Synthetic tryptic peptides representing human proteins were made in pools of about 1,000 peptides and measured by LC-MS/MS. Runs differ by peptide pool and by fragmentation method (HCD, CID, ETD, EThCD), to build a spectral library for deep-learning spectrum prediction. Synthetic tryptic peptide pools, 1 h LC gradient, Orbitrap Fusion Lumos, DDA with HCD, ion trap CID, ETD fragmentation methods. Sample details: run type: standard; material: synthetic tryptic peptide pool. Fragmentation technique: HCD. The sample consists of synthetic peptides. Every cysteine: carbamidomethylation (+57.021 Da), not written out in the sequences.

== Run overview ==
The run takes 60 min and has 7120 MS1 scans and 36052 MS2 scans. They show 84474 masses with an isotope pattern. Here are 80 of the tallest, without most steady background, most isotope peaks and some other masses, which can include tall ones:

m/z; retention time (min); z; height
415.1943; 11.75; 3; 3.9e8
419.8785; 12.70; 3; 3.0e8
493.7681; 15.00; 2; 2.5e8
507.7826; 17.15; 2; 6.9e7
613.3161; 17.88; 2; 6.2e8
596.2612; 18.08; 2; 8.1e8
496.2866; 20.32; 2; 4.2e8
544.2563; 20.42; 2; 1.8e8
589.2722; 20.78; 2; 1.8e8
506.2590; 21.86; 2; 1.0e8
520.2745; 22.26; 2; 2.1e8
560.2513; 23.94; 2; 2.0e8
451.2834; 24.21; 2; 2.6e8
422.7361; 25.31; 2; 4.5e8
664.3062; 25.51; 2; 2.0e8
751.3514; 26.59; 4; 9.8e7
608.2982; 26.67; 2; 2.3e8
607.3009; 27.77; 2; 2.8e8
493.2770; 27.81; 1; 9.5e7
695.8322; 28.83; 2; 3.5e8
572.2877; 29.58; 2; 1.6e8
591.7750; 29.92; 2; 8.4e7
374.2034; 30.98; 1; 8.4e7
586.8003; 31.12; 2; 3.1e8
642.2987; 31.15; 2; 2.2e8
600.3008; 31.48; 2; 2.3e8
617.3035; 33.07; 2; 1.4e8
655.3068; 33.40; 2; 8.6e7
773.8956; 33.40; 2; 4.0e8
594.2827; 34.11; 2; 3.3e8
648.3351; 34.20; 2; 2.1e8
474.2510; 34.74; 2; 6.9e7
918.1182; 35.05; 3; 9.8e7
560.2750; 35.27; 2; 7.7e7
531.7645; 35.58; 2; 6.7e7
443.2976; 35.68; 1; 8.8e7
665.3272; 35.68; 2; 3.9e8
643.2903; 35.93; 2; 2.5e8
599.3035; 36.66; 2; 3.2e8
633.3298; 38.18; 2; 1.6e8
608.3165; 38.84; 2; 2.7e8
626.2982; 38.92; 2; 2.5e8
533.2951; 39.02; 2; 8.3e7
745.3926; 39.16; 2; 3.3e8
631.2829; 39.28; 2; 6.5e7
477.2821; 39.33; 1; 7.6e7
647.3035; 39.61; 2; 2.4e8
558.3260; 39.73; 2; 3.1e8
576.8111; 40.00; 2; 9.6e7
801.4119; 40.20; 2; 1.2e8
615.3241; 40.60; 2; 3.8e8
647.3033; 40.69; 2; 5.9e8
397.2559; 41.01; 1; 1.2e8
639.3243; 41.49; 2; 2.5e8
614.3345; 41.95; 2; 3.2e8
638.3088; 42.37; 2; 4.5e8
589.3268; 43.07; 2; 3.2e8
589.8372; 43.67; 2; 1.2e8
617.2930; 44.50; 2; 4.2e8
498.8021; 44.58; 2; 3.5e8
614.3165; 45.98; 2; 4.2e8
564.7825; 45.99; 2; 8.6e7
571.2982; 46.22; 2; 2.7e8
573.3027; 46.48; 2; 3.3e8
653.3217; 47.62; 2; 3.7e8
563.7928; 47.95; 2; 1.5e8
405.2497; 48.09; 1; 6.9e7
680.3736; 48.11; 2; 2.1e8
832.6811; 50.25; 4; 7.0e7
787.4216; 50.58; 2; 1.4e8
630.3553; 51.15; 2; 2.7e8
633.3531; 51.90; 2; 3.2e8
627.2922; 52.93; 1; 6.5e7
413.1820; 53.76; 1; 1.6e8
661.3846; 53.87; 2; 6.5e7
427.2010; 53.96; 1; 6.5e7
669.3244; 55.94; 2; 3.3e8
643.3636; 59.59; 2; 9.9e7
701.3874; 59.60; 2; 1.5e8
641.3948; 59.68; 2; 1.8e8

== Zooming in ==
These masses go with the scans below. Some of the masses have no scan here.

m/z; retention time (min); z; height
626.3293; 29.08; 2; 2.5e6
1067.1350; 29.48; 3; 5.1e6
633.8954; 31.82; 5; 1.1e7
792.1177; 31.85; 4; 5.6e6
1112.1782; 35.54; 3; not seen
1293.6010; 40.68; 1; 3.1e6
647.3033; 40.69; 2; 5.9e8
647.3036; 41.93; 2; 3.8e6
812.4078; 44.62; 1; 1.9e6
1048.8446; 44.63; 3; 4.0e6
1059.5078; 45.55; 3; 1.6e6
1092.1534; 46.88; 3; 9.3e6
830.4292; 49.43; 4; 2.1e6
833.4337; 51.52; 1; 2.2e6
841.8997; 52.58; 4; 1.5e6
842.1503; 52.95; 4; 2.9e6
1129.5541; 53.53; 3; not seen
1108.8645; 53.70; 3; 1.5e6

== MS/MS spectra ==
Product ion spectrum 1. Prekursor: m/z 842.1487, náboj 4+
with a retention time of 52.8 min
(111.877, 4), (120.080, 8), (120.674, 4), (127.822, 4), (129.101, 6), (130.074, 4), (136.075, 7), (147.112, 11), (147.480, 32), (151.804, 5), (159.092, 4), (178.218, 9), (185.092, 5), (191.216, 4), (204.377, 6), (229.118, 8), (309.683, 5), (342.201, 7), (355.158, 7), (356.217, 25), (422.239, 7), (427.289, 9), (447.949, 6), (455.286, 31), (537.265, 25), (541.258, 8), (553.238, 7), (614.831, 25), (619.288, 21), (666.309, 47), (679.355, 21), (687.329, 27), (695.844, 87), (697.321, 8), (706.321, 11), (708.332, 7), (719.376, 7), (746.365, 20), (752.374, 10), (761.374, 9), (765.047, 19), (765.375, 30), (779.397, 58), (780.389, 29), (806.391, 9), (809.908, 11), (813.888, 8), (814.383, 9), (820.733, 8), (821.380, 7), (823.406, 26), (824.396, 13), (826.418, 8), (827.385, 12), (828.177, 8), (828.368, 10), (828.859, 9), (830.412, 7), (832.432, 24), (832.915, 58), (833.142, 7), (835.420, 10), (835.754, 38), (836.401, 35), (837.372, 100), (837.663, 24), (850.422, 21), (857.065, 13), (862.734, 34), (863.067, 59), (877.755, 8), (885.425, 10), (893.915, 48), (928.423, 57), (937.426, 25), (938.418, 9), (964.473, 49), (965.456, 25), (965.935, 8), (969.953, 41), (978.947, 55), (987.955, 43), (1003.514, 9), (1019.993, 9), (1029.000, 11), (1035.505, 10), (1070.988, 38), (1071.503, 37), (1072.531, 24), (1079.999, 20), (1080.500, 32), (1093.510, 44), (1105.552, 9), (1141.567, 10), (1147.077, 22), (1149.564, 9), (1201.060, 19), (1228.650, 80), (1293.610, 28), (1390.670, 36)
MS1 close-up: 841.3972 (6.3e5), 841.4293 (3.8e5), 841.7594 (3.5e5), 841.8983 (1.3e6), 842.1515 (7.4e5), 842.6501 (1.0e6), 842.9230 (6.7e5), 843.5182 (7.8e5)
Shortlist:
  ENQYFHVHGGIEFDISTPSIENALEDFQK isolated at M+1, 90%
Fragment annotation: 837.372: b14^2+, 695.844: y12^2+, 863.067: b23^3+ 13C, 779.397: y6, 928.423: b16-H2O^2+, 978.947: b17-H2O^2+, 964.473: y8, 893.915: b15^2+, 666.309: y5, 1093.510: y9, 987.955: b17^2+, 1070.988: b19-H2O^2+, 1071.503: b19-H2O^2+ 13C, 1390.670: y12, 862.734: b23^3+, 1080.500: b19^2+ 13C, 780.389: y6 13C, 1293.610: y11, 687.329: y12-NH3^2+, 937.426: b16^2+, 537.265: y4, 832.432: y7-H2O, 850.422: y7, 1079.999: b19^2+, 746.365: y13^2+, 1201.060: b21^2+, 706.321: b12^2+, 147.112: y1, 828.368: b14-H2O^2+, 761.374: y6-H2O, 828.859: b14-NH3^2+, 229.118: int(DI), 697.321: b12-H2O^2+, 120.080: imm. F, 541.258: int(PSIEN), 553.238: int(NQYF), 422.239: y3, 136.075: imm. Y, 129.101: y1-H2O, 185.092: int(PS)

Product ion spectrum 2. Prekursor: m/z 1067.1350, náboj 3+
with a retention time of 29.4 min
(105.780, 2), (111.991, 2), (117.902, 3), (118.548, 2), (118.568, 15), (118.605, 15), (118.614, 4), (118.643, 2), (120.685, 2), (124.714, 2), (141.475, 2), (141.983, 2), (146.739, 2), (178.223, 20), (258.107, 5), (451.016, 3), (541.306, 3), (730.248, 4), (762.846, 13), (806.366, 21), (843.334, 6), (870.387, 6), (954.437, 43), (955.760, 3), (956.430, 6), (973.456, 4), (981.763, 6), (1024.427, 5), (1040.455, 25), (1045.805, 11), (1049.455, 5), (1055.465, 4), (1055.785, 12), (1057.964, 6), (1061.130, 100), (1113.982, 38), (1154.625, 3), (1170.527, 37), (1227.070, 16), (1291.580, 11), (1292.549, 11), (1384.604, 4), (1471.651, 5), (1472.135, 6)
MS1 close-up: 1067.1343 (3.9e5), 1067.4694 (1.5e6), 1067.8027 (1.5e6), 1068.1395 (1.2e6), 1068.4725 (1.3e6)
Shortlist:
  QESSGEEIIM[+15.9949]GDPAQSPESKDSTEM[+15.9949]SLER, 90%
Fragment annotation: 1061.130: parent-H2O^3+, 954.437: y17^2+, 1113.982: y20^2+, 1170.527: y21^2+, 1040.455: y19^2+, 806.366: y14^2+, 1227.070: y22^2+, 762.846: y13^2+, 1292.549: b12, 1045.805: parent-CH4SO^3+, 1291.580: y23^2+, 843.334: b8-NH3, 870.387: y15^2+, 956.430: b9-NH3, 1472.135: y27^2+ 13C, 1471.651: y27^2+, 258.107: b2, 730.248: b7-NH3, 1384.604: y25^2+, 973.456: b9

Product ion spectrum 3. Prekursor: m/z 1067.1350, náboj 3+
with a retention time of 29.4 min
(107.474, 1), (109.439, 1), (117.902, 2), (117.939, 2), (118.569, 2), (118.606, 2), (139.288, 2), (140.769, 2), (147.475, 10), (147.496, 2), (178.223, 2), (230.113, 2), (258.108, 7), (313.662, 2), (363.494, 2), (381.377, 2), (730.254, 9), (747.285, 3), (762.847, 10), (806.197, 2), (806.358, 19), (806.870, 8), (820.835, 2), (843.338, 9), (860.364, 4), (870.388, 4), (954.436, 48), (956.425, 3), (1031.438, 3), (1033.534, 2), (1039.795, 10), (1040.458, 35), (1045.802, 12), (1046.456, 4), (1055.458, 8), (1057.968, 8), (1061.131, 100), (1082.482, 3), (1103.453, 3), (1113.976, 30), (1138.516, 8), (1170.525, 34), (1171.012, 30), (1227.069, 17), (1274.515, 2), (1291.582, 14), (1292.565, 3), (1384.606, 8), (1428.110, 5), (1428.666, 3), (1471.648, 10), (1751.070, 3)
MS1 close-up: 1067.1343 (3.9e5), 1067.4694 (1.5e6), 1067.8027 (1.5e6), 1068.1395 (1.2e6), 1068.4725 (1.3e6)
Same precursor as scan 2 and at about the same time. Shared peaks include that scan's y17^2+, y19^2+, y20^2+, y21^2+, y22^2+, y23^2+, y25^2+ and y27^2+.
Shortlist:
  QESSGEEIIM[+15.9949]GDPAQSPESKDSTEM[+15.9949]SLER, 90%
Fragment annotation: 1061.131: parent-H2O^3+, 954.436: y17^2+, 1040.458: y19^2+, 1170.525: y21^2+, 1171.012: y21^2+ 13C, 1113.976: y20^2+, 806.358: y14^2+, 1227.069: y22^2+, 1291.582: y23^2+, 1045.802: parent-CH4SO^3+, 762.847: y13^2+, 1471.648: y27^2+, 843.338: b8-NH3, 730.254: b7-NH3, 1138.516: y21-CH4SO^2+, 1384.606: y25^2+, 806.870: y14^2+ 13C, 258.108: b2, 1428.110: y26^2+, 860.364: b8, 870.388: y15^2+, 956.425: b9-NH3, 1103.453: b10-NH3, 1031.438: y19-H2O^2+, 747.285: b7, 230.113: a2, 1274.515: b12-H2O

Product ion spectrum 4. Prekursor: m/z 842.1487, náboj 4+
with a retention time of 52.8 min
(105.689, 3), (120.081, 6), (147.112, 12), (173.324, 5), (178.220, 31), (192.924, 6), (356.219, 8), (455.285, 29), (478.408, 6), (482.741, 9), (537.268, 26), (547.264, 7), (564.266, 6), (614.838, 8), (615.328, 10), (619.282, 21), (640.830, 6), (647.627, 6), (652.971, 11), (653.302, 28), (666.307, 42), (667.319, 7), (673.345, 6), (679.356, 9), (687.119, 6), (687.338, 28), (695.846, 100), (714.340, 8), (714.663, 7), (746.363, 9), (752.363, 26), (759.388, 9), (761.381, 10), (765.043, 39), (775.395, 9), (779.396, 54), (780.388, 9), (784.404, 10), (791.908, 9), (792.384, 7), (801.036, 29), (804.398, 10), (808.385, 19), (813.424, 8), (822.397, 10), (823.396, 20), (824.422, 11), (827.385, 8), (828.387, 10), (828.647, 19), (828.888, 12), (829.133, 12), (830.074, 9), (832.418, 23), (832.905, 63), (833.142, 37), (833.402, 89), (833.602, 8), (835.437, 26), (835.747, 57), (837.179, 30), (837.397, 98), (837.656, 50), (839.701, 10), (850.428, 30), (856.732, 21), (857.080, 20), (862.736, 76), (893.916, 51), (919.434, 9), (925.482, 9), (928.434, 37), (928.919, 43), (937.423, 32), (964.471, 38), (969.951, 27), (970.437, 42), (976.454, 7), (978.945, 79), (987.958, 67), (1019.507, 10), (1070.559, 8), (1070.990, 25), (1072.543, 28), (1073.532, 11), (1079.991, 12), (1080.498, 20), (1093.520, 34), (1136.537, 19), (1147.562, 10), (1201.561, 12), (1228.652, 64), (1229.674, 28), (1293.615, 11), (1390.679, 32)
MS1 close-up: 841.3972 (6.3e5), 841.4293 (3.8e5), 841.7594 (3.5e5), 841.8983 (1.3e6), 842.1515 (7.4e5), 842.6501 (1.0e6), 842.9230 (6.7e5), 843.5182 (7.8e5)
Shortlist:
  ENQYFHVHGGIEFDISTPSIENALEDFQK isolated at M+1, 90%
Fragment annotation: 695.846: y12^2+, 833.402: y7-NH3, 978.945: b17-H2O^2+, 862.736: b23^3+, 987.958: b17^2+, 779.396: y6, 893.916: b15^2+, 837.656: parent-NH3^4+, 928.919: b16-NH3^2+, 666.307: y5, 964.471: y8, 928.434: b16-H2O^2+, 1093.520: y9, 1390.679: y12, 937.423: b16^2+, 850.428: y7, 801.036: b21^3+, 687.338: y12-NH3^2+, 537.268: y4, 1070.990: b19-H2O^2+, 832.418: y7-H2O, 1080.498: b19^2+ 13C, 1136.537: b20^2+, 147.112: y1, 1079.991: b19^2+, 1293.615: y11, 761.381: y6-H2O, 482.741: y8^2+, 780.388: y6 13C, 746.363: y13^2+, 547.264: y9^2+, 667.319: y5 13C, 120.081: imm. F

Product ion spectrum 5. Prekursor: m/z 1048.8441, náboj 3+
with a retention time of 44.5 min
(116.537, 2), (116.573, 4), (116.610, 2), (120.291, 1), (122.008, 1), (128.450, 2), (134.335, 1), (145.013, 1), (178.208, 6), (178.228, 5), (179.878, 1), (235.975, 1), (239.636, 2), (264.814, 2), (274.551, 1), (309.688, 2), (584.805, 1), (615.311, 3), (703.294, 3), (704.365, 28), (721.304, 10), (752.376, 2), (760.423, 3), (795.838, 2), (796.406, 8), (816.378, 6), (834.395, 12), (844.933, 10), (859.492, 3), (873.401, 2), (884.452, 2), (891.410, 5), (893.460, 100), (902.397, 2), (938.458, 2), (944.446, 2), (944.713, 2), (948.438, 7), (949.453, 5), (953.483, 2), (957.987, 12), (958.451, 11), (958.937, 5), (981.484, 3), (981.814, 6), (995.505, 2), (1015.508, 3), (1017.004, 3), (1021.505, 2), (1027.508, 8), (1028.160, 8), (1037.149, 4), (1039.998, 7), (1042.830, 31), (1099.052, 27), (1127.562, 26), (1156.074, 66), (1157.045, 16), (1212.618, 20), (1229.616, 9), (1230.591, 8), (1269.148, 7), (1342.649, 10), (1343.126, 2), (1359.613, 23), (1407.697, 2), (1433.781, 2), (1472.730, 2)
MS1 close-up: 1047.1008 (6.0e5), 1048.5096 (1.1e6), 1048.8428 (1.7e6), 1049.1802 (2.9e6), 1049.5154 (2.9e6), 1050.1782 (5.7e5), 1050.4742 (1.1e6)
Shortlist:
  TTEEM[+15.9949]LLGGPGQEPPPSPSLDDYVRSISR, 90%
Fragment annotation: 893.460: y16^2+, 1156.074: y22^2+, 1042.830: parent-H2O^3+, 704.365: y12^2+, 1099.052: y20^2+, 1127.562: y21^2+, 1359.613: b13, 1212.618: y23^2+, 834.395: b7, 957.987: y17^2+, 844.933: y15^2+, 1342.649: y25^2+, 721.304: b6, 1230.591: b12, 796.406: y14^2+, 1027.508: parent-CH4SO^3+, 1269.148: y24^2+, 948.438: b9, 816.378: b7-H2O, 981.814: y27^3+ 13C, 891.410: b8, 949.453: y17-NH3^2+, 981.484: y27^3+, 703.294: b6-H2O, 1407.697: y12, 884.452: y16-H2O^2+, 938.458: y26^3+, 309.688: y5^2+, 873.401: b8-H2O

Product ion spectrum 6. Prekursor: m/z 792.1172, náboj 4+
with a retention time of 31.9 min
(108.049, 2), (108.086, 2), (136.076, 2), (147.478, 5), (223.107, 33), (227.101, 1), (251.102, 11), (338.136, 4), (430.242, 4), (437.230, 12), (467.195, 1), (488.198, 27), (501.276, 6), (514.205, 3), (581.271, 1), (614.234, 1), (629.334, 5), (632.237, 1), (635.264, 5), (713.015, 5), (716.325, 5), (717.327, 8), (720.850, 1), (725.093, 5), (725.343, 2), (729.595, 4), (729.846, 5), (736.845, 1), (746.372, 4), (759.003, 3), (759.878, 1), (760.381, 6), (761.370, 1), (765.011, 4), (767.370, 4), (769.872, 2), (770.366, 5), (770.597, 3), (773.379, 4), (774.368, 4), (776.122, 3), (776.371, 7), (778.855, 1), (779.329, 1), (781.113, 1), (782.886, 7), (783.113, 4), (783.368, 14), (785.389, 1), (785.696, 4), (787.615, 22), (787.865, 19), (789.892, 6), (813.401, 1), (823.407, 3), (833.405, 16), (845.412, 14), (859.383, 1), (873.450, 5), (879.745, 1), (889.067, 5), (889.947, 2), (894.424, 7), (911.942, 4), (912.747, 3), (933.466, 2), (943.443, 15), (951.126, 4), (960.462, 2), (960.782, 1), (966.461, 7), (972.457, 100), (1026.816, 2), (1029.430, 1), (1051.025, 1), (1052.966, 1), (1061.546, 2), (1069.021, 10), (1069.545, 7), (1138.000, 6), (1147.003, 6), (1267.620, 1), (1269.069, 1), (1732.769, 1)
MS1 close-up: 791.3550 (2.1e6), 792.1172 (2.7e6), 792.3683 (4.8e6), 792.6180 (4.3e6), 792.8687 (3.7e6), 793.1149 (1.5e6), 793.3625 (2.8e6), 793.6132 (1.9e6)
Shortlist:
  SYSFM[+15.9949]PHYPSSSLSSGHVHSTPFQAGTPR, 99%
Fragment annotation: 972.457: y27^3+, 223.107: a2, 787.615: parent-H2O^4+, 787.865: parent-NH3^4+, 833.405: y16^2+, 943.443: y26^3+, 845.412: y24^3+, 437.230: y8^2+, 251.102: b2, 1069.021: y21^2+, 776.371: parent-CH4SO^4+ 13C, 894.424: y25^3+, 1147.003: b21^2+, 789.892: y15^2+, 1138.000: b21-H2O^2+, 501.276: y5, 713.015: y21^3+, 873.450: y8, 770.366: y28^4+, 889.067: b24^3+, 629.334: y6, 729.846: y27^4+ 13C, 338.136: b3, 746.372: y14^2+, 765.011: b21^3+, 767.370: y22^3+, 729.595: y27^4+, 430.242: y4, 912.747: b25^3+, 776.122: parent-CH4SO^4+, 889.947: y17^2+, 1061.546: y10, 1026.816: y28^3+, 933.466: y18^2+, 136.076: imm. Y, 1267.620: y24^2+, 632.237: b5, 1029.430: b8, 614.234: b5-H2O, 467.195: b4-H2O, 1269.069: b23^2+, 1052.966: b19^2+

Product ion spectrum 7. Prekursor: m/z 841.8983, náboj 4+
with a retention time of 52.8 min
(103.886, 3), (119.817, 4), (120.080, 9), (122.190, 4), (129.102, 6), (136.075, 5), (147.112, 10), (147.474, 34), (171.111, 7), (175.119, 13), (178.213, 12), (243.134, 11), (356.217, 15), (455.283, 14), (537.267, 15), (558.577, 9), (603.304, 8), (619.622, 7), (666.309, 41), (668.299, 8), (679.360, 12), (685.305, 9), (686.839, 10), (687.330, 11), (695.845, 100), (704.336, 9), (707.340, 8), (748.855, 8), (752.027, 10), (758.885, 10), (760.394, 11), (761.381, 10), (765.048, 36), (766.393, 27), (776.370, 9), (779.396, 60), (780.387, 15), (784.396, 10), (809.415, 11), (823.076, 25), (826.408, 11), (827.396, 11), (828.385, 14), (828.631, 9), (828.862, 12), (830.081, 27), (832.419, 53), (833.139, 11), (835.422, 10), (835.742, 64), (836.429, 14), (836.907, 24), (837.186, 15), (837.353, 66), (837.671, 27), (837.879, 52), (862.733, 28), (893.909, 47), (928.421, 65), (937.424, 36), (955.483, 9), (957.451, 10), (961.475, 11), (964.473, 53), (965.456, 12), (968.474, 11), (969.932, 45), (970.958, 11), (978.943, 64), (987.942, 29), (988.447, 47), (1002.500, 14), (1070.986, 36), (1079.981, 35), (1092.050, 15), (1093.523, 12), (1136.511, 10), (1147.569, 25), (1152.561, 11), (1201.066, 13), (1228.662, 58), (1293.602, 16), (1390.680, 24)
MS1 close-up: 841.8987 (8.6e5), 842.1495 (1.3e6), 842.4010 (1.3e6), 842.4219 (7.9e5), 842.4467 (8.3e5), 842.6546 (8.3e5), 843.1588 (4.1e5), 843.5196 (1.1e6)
Shortlist:
  ENQYFHVHGGIEFDISTPSIENALEDFQK, 90%
Fragment annotation: 695.845: y12^2+, 837.353: b14^2+, 928.421: b16-H2O^2+, 978.943: b17-H2O^2+, 779.396: y6, 832.419: y7-H2O, 964.473: y8, 893.909: b15^2+, 988.447: b17^2+ 13C, 666.309: y5, 1070.986: b19-H2O^2+, 937.424: b16^2+, 1079.981: b19^2+, 987.942: b17^2+, 862.733: b23^3+, 1390.680: y12, 1293.602: y11, 780.387: y6 13C, 537.267: y4, 828.385: b14-H2O^2+, 1201.066: b21^2+, 828.862: b14-NH3^2+, 1093.523: y9, 968.474: y17-H2O^2+, 687.330: y12-NH3^2+, 243.134: int(IE), 1136.511: b20^2+, 761.381: y6-H2O, 686.839: y12-H2O^2+, 147.112: y1, 558.577: b14^3+, 120.080: imm. F, 171.111: int(GI), 129.102: y1-H2O, 136.075: imm. Y

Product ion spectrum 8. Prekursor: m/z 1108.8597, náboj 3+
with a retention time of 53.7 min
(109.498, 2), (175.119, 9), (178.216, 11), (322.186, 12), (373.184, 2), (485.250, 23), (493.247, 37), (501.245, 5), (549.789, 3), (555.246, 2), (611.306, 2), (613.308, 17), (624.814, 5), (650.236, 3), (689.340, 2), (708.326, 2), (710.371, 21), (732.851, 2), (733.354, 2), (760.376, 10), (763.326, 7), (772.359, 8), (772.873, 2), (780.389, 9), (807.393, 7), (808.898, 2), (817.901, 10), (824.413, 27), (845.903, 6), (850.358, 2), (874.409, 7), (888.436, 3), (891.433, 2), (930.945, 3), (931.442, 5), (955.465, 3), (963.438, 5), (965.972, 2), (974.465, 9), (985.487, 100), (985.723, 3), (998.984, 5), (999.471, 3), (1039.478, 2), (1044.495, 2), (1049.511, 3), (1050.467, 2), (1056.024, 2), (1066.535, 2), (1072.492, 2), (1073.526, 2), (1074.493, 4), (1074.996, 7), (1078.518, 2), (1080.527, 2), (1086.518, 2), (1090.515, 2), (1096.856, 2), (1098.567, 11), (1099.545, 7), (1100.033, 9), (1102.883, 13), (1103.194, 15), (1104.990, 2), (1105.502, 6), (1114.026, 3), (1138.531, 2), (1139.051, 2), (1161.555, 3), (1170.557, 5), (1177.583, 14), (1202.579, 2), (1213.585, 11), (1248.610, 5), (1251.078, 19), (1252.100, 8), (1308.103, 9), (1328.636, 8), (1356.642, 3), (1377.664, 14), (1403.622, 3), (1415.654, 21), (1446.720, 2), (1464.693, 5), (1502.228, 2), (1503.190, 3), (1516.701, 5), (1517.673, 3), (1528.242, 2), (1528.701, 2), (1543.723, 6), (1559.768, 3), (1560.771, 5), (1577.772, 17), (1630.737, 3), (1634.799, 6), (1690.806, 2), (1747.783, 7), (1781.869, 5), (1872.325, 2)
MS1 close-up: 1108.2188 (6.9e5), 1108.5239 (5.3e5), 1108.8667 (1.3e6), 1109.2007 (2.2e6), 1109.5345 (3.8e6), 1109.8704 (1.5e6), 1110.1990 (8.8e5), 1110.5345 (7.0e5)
Shortlist:
  VGLPDEVNPQQAESLGFQSDDLPQFQYFR, 90%
Fragment annotation: 985.487: y7, 493.247: y7^2+, 824.413: b8, 485.250: y3, 710.371: b7, 1415.654: y11, 1251.078: y21^2+, 1577.772: b15, 613.308: y4, 1103.194: parent-NH3^3+, 1377.664: b13, 1177.583: b11, 322.186: y2, 1098.567: y8, 1213.585: y9, 760.376: y5, 1308.103: y22^2+, 974.465: y16^2+, 175.119: y1, 1328.636: y10, 772.359: y12^2+, 874.409: y14^2+, 1074.996: y18^2+ 13C, 807.393: b8-NH3, 1747.783: y14, 1543.723: y12, 845.903: y13^2+, 1634.799: b16, 1560.771: b15-NH3, 1464.693: b14, 501.245: int(PQFQ), 931.442: y15^2+ 13C, 1248.610: b12, 1781.869: b17, 1074.493: y18^2+, 1559.768: b15-H2O, 549.789: y8^2+, 930.945: y15^2+, 888.436: y6, 1049.511: b10, 1138.531: y19^2+, 772.873: y12^2+ 13C, 1690.806: y13, 1202.579: y20^2+, 1139.051: y19^2+ 13C, 611.306: b6, 373.184: int(PQF), 555.246: int(PDEVN), 708.326: y11^2+

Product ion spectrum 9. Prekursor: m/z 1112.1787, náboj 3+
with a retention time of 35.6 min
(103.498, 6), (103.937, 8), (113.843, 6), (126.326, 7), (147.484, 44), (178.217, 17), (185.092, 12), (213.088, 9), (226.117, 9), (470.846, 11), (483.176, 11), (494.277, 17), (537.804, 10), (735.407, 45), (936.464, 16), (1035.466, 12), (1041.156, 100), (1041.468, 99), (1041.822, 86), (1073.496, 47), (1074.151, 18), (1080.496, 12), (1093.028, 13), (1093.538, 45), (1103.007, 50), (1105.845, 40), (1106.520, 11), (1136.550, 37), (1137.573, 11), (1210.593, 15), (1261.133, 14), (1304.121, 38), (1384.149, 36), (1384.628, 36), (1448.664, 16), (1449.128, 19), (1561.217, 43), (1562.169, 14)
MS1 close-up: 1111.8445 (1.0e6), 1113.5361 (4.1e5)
Shortlist:
  DPPQECSTFSPTDSGEEPGQLSPGVQFQRR isolated at M+1, 90%
Fragment annotation: 1041.156: y28^3+, 1073.496: y29^3+, 735.407: y13^2+, 1093.538: y20^2+ 13C, 1561.217: y28^2+, 1105.845: parent-H2O^3+, 1304.121: y24^2+, 1136.550: y21^2+, 1384.149: y25^2+, 1384.628: y25^2+ 13C, 494.277: y8^2+, 936.464: y17^2+, 1448.664: y26^2+, 1093.028: y20^2+, 185.092: a2, 1035.466: y19-H2O^2+, 537.804: y9^2+, 213.088: b2

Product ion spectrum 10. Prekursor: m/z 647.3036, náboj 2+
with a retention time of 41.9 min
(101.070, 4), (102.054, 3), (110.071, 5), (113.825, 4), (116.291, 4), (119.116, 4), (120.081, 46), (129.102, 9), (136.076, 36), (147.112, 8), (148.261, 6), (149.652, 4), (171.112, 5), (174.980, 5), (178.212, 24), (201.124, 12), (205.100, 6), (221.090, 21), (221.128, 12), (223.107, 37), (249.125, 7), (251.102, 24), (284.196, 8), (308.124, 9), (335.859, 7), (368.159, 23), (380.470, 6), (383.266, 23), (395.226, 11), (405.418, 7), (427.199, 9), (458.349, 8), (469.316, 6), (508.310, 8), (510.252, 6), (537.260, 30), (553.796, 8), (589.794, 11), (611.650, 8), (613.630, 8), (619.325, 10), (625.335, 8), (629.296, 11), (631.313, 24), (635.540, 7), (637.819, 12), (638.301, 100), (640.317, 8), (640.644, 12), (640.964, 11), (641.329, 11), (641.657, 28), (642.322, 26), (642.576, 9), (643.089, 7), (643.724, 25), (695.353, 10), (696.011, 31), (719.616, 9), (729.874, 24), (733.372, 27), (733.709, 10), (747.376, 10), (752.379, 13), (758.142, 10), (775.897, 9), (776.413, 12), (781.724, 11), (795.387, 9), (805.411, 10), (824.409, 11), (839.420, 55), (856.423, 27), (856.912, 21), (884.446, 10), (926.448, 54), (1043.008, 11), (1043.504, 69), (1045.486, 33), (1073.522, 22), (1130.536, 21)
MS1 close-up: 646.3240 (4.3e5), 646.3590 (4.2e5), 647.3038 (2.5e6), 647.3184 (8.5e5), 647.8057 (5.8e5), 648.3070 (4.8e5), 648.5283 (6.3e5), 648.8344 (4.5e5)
Shortlist:
  YGSSFYALEEK, 75%
Fragment annotation: 638.301: parent-H2O^2+, 120.081: imm. F, 136.076: imm. Y, 537.260: y9^2+, 1073.522: y9, 1130.536: y10, 221.090: b2, 752.379: y6, 129.102: y1-H2O, 308.124: b3, 147.112: y1, 102.054: imm. E

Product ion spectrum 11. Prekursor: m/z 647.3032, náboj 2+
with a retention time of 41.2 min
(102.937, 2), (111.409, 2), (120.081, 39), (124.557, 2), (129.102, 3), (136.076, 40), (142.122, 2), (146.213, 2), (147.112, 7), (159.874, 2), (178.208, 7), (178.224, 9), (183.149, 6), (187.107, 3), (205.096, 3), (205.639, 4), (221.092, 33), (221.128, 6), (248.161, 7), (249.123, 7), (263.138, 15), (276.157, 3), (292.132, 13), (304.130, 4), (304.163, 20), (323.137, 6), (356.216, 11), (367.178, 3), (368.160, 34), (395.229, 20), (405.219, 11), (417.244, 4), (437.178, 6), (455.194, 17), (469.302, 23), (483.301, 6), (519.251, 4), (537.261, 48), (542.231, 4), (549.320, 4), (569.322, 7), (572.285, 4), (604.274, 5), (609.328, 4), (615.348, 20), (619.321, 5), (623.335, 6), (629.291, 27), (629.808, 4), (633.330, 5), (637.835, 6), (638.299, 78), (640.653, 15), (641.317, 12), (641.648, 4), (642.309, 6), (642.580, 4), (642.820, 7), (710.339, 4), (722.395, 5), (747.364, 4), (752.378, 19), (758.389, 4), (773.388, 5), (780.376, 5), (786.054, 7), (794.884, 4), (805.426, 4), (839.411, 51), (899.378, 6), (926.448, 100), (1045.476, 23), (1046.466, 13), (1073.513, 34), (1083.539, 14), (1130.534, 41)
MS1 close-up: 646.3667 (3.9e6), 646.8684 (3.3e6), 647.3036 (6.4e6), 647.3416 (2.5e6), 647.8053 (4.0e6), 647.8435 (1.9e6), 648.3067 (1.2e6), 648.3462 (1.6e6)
Shortlist:
  YGSSFYALEEK, 85%
  YGSFSYALEEK, 10%
Two adjacent residues could be the other way round.
Fragment annotation (first sequence): 638.299: parent-H2O^2+, 537.261: y9^2+, 1130.534: y10, 136.076: imm. Y, 120.081: imm. F, 1073.513: y9, 221.092: b2, 752.378: y6, 147.112: y1, 572.285: y5-NH3, 276.157: y2, 129.102: y1-H2O

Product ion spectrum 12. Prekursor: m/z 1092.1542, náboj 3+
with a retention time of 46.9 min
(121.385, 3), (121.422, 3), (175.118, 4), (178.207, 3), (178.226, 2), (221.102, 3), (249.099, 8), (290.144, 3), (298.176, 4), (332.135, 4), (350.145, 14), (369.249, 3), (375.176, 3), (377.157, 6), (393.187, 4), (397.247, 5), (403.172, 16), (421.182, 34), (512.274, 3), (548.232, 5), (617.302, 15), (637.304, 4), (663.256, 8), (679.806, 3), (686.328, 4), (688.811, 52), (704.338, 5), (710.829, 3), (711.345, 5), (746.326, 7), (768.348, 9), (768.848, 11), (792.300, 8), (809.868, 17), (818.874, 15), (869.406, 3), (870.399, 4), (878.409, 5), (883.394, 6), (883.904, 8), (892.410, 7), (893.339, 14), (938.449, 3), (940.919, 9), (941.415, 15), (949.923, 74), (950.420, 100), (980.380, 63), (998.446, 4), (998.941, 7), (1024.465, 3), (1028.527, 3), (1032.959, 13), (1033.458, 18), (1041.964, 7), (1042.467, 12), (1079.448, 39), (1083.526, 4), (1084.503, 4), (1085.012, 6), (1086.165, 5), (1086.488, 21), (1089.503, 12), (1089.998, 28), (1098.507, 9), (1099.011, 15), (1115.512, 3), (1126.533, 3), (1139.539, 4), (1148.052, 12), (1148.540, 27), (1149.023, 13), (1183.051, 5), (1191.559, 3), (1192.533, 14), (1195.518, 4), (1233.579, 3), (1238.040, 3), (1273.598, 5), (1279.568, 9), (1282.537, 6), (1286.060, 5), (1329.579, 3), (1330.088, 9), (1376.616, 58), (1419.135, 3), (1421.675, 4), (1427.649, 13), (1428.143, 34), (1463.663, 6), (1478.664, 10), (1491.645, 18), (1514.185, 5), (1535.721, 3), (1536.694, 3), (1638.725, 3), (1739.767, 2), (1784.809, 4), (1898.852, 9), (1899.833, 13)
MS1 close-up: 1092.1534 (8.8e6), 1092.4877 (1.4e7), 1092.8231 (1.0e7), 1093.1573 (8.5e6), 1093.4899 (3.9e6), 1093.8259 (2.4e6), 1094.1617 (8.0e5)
Shortlist:
  [-17.0265]-QHTAPVSPHSTFFDTFDPSLVSTEDEEDR, 99%
Fragment annotation: 950.420: b17^2+ 13C, 949.923: b17^2+, 980.380: y8, 1376.616: y12, 688.811: y12^2+, 1079.448: y9, 421.182: b4, 1428.143: y25^2+ 13C, 1089.998: b20-NH3^2+, 1148.540: b21^2+ 13C, 1086.488: parent-NH3^3+, 1033.458: b19-NH3^2+, 1491.645: y13, 809.868: b15-H2O^2+, 403.172: b4-H2O, 941.415: b17-NH3^2+, 818.874: b15^2+, 617.302: b6, 1099.011: b20^2+ 13C, 893.339: y7, 350.145: b3, 1192.533: y10, 1149.023: b21^2+ 13C2, 1427.649: y25^2+, 1899.833: b17 13C, 1032.959: b19-H2O^2+, 1148.052: b21^2+, 1089.503: b20-H2O^2+, 1042.467: b19^2+ 13C, 768.848: b14^2+ 13C, 1098.507: b20^2+, 1898.852: b17, 768.348: b14^2+, 1279.568: y11, 940.919: b17-H2O^2+, 1330.088: y23^2+ 13C, 883.904: b16-NH3^2+, 249.099: b2, 792.300: y6, 663.256: y5, 1041.964: b19^2+, 998.941: b18^2+ 13C, 892.410: b16^2+, 746.326: y13^2+, 883.394: b16-H2O^2+, 548.232: y4, 1086.165: parent-H2O^3+, 704.338: b7, 1286.060: y22^2+, 1183.051: b22-NH3^2+, 397.247: int(PSLV), 1273.598: b12, 175.118: y1, 998.446: b18^2+, 686.328: b7-H2O, 332.135: y5^2+, 298.176: int(PSL), 1139.539: b21-NH3^2+, 637.304: b12^2+, 393.187: a4, 1638.725: y14, 938.449: b9, 679.806: y12-H2O^2+, 710.829: b13^2+, 1419.135: y25-NH3^2+, 1329.579: y23^2+, 1191.559: b22^2+, 1126.533: b11, 290.144: y2, 1233.579: b23-NH3^2+, 221.102: a2, 1739.767: y15

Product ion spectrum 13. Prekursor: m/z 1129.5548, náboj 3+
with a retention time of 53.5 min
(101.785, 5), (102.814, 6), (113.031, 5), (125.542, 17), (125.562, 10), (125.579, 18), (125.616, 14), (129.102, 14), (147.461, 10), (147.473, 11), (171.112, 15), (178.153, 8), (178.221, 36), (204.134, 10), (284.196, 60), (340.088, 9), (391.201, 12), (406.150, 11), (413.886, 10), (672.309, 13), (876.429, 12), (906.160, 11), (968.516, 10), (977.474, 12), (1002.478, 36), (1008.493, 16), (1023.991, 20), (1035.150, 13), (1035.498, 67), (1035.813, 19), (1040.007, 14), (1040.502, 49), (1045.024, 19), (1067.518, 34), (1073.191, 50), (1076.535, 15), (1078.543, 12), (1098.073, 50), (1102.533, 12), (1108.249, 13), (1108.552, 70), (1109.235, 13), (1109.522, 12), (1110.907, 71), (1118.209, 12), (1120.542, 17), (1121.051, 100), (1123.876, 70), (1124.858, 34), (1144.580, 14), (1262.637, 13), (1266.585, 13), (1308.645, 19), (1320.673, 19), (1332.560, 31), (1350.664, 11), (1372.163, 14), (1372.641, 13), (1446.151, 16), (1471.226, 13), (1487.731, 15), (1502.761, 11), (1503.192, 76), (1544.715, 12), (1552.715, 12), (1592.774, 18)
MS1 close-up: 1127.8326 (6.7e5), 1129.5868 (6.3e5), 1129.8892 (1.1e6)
Shortlist:
  GILVNM[+15.9949]DNNIIQHYSNHVAFLLDMGELDGK, 60%
Fragment annotation: 1123.876: parent-NH3^3+, 284.196: b3, 1308.645: y12, 171.112: b2, 1372.163: y24^2+, 129.102: y1-H2O, 1040.007: b18^2+, 1035.150: y27^3+, 204.134: y2

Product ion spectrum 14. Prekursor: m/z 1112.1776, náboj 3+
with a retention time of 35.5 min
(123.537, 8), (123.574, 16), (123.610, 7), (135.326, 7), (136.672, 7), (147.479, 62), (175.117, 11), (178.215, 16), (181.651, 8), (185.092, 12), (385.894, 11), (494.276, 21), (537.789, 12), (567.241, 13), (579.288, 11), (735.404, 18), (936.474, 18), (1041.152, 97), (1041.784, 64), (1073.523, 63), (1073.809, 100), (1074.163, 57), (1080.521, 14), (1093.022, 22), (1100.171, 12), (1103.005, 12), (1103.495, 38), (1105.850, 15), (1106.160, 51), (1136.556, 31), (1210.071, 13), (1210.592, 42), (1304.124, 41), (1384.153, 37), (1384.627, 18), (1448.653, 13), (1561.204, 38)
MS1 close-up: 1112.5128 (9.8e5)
Shortlist:
  DPPQECSTFSPTDSGEEPGQLSPGVQFQRR isolated at M+1, 90%
Fragment annotation: 1041.152: y28^3+, 1106.160: parent-NH3^3+, 1210.592: y22^2+ 13C, 1304.124: y24^2+, 1561.204: y28^2+, 1384.153: y25^2+, 1136.556: y21^2+, 1093.022: y20^2+, 494.276: y8^2+, 936.474: y17^2+, 735.404: y13^2+, 1105.850: parent-H2O^3+, 1210.071: y22^2+, 1448.653: y26^2+, 567.241: b5, 185.092: a2, 537.789: y9^2+, 175.117: y1

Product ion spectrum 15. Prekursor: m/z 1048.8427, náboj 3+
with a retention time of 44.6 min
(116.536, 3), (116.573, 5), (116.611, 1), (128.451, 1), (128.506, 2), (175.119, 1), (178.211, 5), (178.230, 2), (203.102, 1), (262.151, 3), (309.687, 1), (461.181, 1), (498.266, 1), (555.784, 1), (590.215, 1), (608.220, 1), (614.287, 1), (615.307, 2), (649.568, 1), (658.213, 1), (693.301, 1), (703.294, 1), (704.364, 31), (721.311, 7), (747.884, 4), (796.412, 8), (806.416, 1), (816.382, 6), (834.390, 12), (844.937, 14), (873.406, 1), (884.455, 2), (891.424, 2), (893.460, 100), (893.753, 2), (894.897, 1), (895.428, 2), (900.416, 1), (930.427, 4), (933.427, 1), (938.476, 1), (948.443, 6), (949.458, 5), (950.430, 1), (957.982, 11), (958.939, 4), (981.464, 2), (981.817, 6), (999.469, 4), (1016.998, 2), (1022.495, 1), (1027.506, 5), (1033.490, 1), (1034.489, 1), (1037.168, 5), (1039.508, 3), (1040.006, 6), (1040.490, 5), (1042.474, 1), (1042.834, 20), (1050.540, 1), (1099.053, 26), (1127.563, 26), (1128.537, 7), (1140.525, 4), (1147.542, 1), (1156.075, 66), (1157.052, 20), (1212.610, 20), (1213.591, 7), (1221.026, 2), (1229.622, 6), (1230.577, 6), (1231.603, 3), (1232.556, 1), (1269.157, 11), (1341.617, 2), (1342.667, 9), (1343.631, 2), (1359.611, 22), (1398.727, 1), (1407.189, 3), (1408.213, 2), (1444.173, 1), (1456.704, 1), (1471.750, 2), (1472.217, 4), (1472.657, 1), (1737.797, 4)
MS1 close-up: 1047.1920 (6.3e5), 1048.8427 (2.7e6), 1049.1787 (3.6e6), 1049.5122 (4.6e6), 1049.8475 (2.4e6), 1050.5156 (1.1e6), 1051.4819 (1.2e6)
Same precursor as scan 5 and at about the same time. Recurring here: that scan's y17^2+, y20^2+, y21^2+, y22^2+, y23^2+, y24^2+, y25^2+ and y26^3+.
Shortlist:
  TTEEM[+15.9949]LLGGPGQEPPPSPSLDDYVRSISR, 99%
Fragment annotation: 893.460: y16^2+, 1156.075: y22^2+, 704.364: y12^2+, 1127.563: y21^2+, 1099.053: y20^2+, 1359.611: b13, 1042.834: parent-H2O^3+, 1212.610: y23^2+, 844.937: y15^2+, 834.390: b7, 957.982: y17^2+, 1269.157: y24^2+, 1342.667: y25^2+, 796.412: y14^2+, 721.311: b6, 1230.577: b12, 948.443: b9, 816.382: b7-H2O, 1027.506: parent-CH4SO^3+, 949.458: y17-NH3^2+, 930.427: b9-H2O, 1737.797: b17, 747.884: y13^2+, 1407.189: y26^2+, 262.151: y2, 891.424: b8, 1341.617: b13-H2O, 884.455: y16-H2O^2+, 873.406: b8-H2O, 608.220: b5, 555.784: y9^2+, 938.476: y26^3+, 703.294: b6-H2O, 175.119: y1, 1147.542: y22-NH3^2+, 1050.540: y19^2+, 309.687: y5^2+, 461.181: b4, 498.266: y8^2+, 203.102: b2, 590.215: b5-H2O

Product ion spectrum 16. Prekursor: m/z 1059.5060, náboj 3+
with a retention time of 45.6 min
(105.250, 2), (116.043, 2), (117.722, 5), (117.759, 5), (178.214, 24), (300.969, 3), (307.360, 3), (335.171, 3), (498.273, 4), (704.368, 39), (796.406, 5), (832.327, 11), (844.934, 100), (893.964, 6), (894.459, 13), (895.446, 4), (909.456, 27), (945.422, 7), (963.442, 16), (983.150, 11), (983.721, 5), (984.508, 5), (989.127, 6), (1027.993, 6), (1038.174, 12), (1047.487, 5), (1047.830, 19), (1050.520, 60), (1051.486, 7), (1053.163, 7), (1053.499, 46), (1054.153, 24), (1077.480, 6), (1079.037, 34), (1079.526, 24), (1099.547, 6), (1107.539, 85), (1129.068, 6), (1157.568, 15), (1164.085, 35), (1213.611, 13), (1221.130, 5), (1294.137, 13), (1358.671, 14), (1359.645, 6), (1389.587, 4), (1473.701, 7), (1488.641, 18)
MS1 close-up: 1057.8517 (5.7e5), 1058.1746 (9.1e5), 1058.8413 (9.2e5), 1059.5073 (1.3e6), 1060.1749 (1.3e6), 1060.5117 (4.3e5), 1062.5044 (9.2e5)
Shortlist: not identified

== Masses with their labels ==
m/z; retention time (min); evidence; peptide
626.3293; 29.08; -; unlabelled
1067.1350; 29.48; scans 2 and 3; QESSGEEIIM[+15.9949]GDPAQSPESKDSTEM[+15.9949]SLER
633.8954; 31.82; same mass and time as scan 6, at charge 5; SYSFM[+15.9949]PHYPSSSLSSGHVHSTPFQAGTPR
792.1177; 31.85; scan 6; SYSFM[+15.9949]PHYPSSSLSSGHVHSTPFQAGTPR
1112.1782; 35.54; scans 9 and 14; DPPQECSTFSPTDSGEEPGQLSPGVQFQRR isolated at M+1
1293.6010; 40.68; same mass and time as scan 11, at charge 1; YGSSFYALEEK
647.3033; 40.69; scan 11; YGSSFYALEEK
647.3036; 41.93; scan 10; YGSSFYALEEK (uncertain)
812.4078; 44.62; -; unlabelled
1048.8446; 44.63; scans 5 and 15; TTEEM[+15.9949]LLGGPGQEPPPSPSLDDYVRSISR
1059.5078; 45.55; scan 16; unlabelled
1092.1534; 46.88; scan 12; [-17.0265]-QHTAPVSPHSTFFDTFDPSLVSTEDEEDR
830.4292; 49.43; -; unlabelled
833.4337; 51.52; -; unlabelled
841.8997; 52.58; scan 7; ENQYFHVHGGIEFDISTPSIENALEDFQK
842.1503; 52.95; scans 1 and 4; ENQYFHVHGGIEFDISTPSIENALEDFQK isolated at M+1
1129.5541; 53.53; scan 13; GILVNM[+15.9949]DNNIIQHYSNHVAFLLDMGELDGK (uncertain)
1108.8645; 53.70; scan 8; VGLPDEVNPQQAESLGFQSDDLPQFQYFR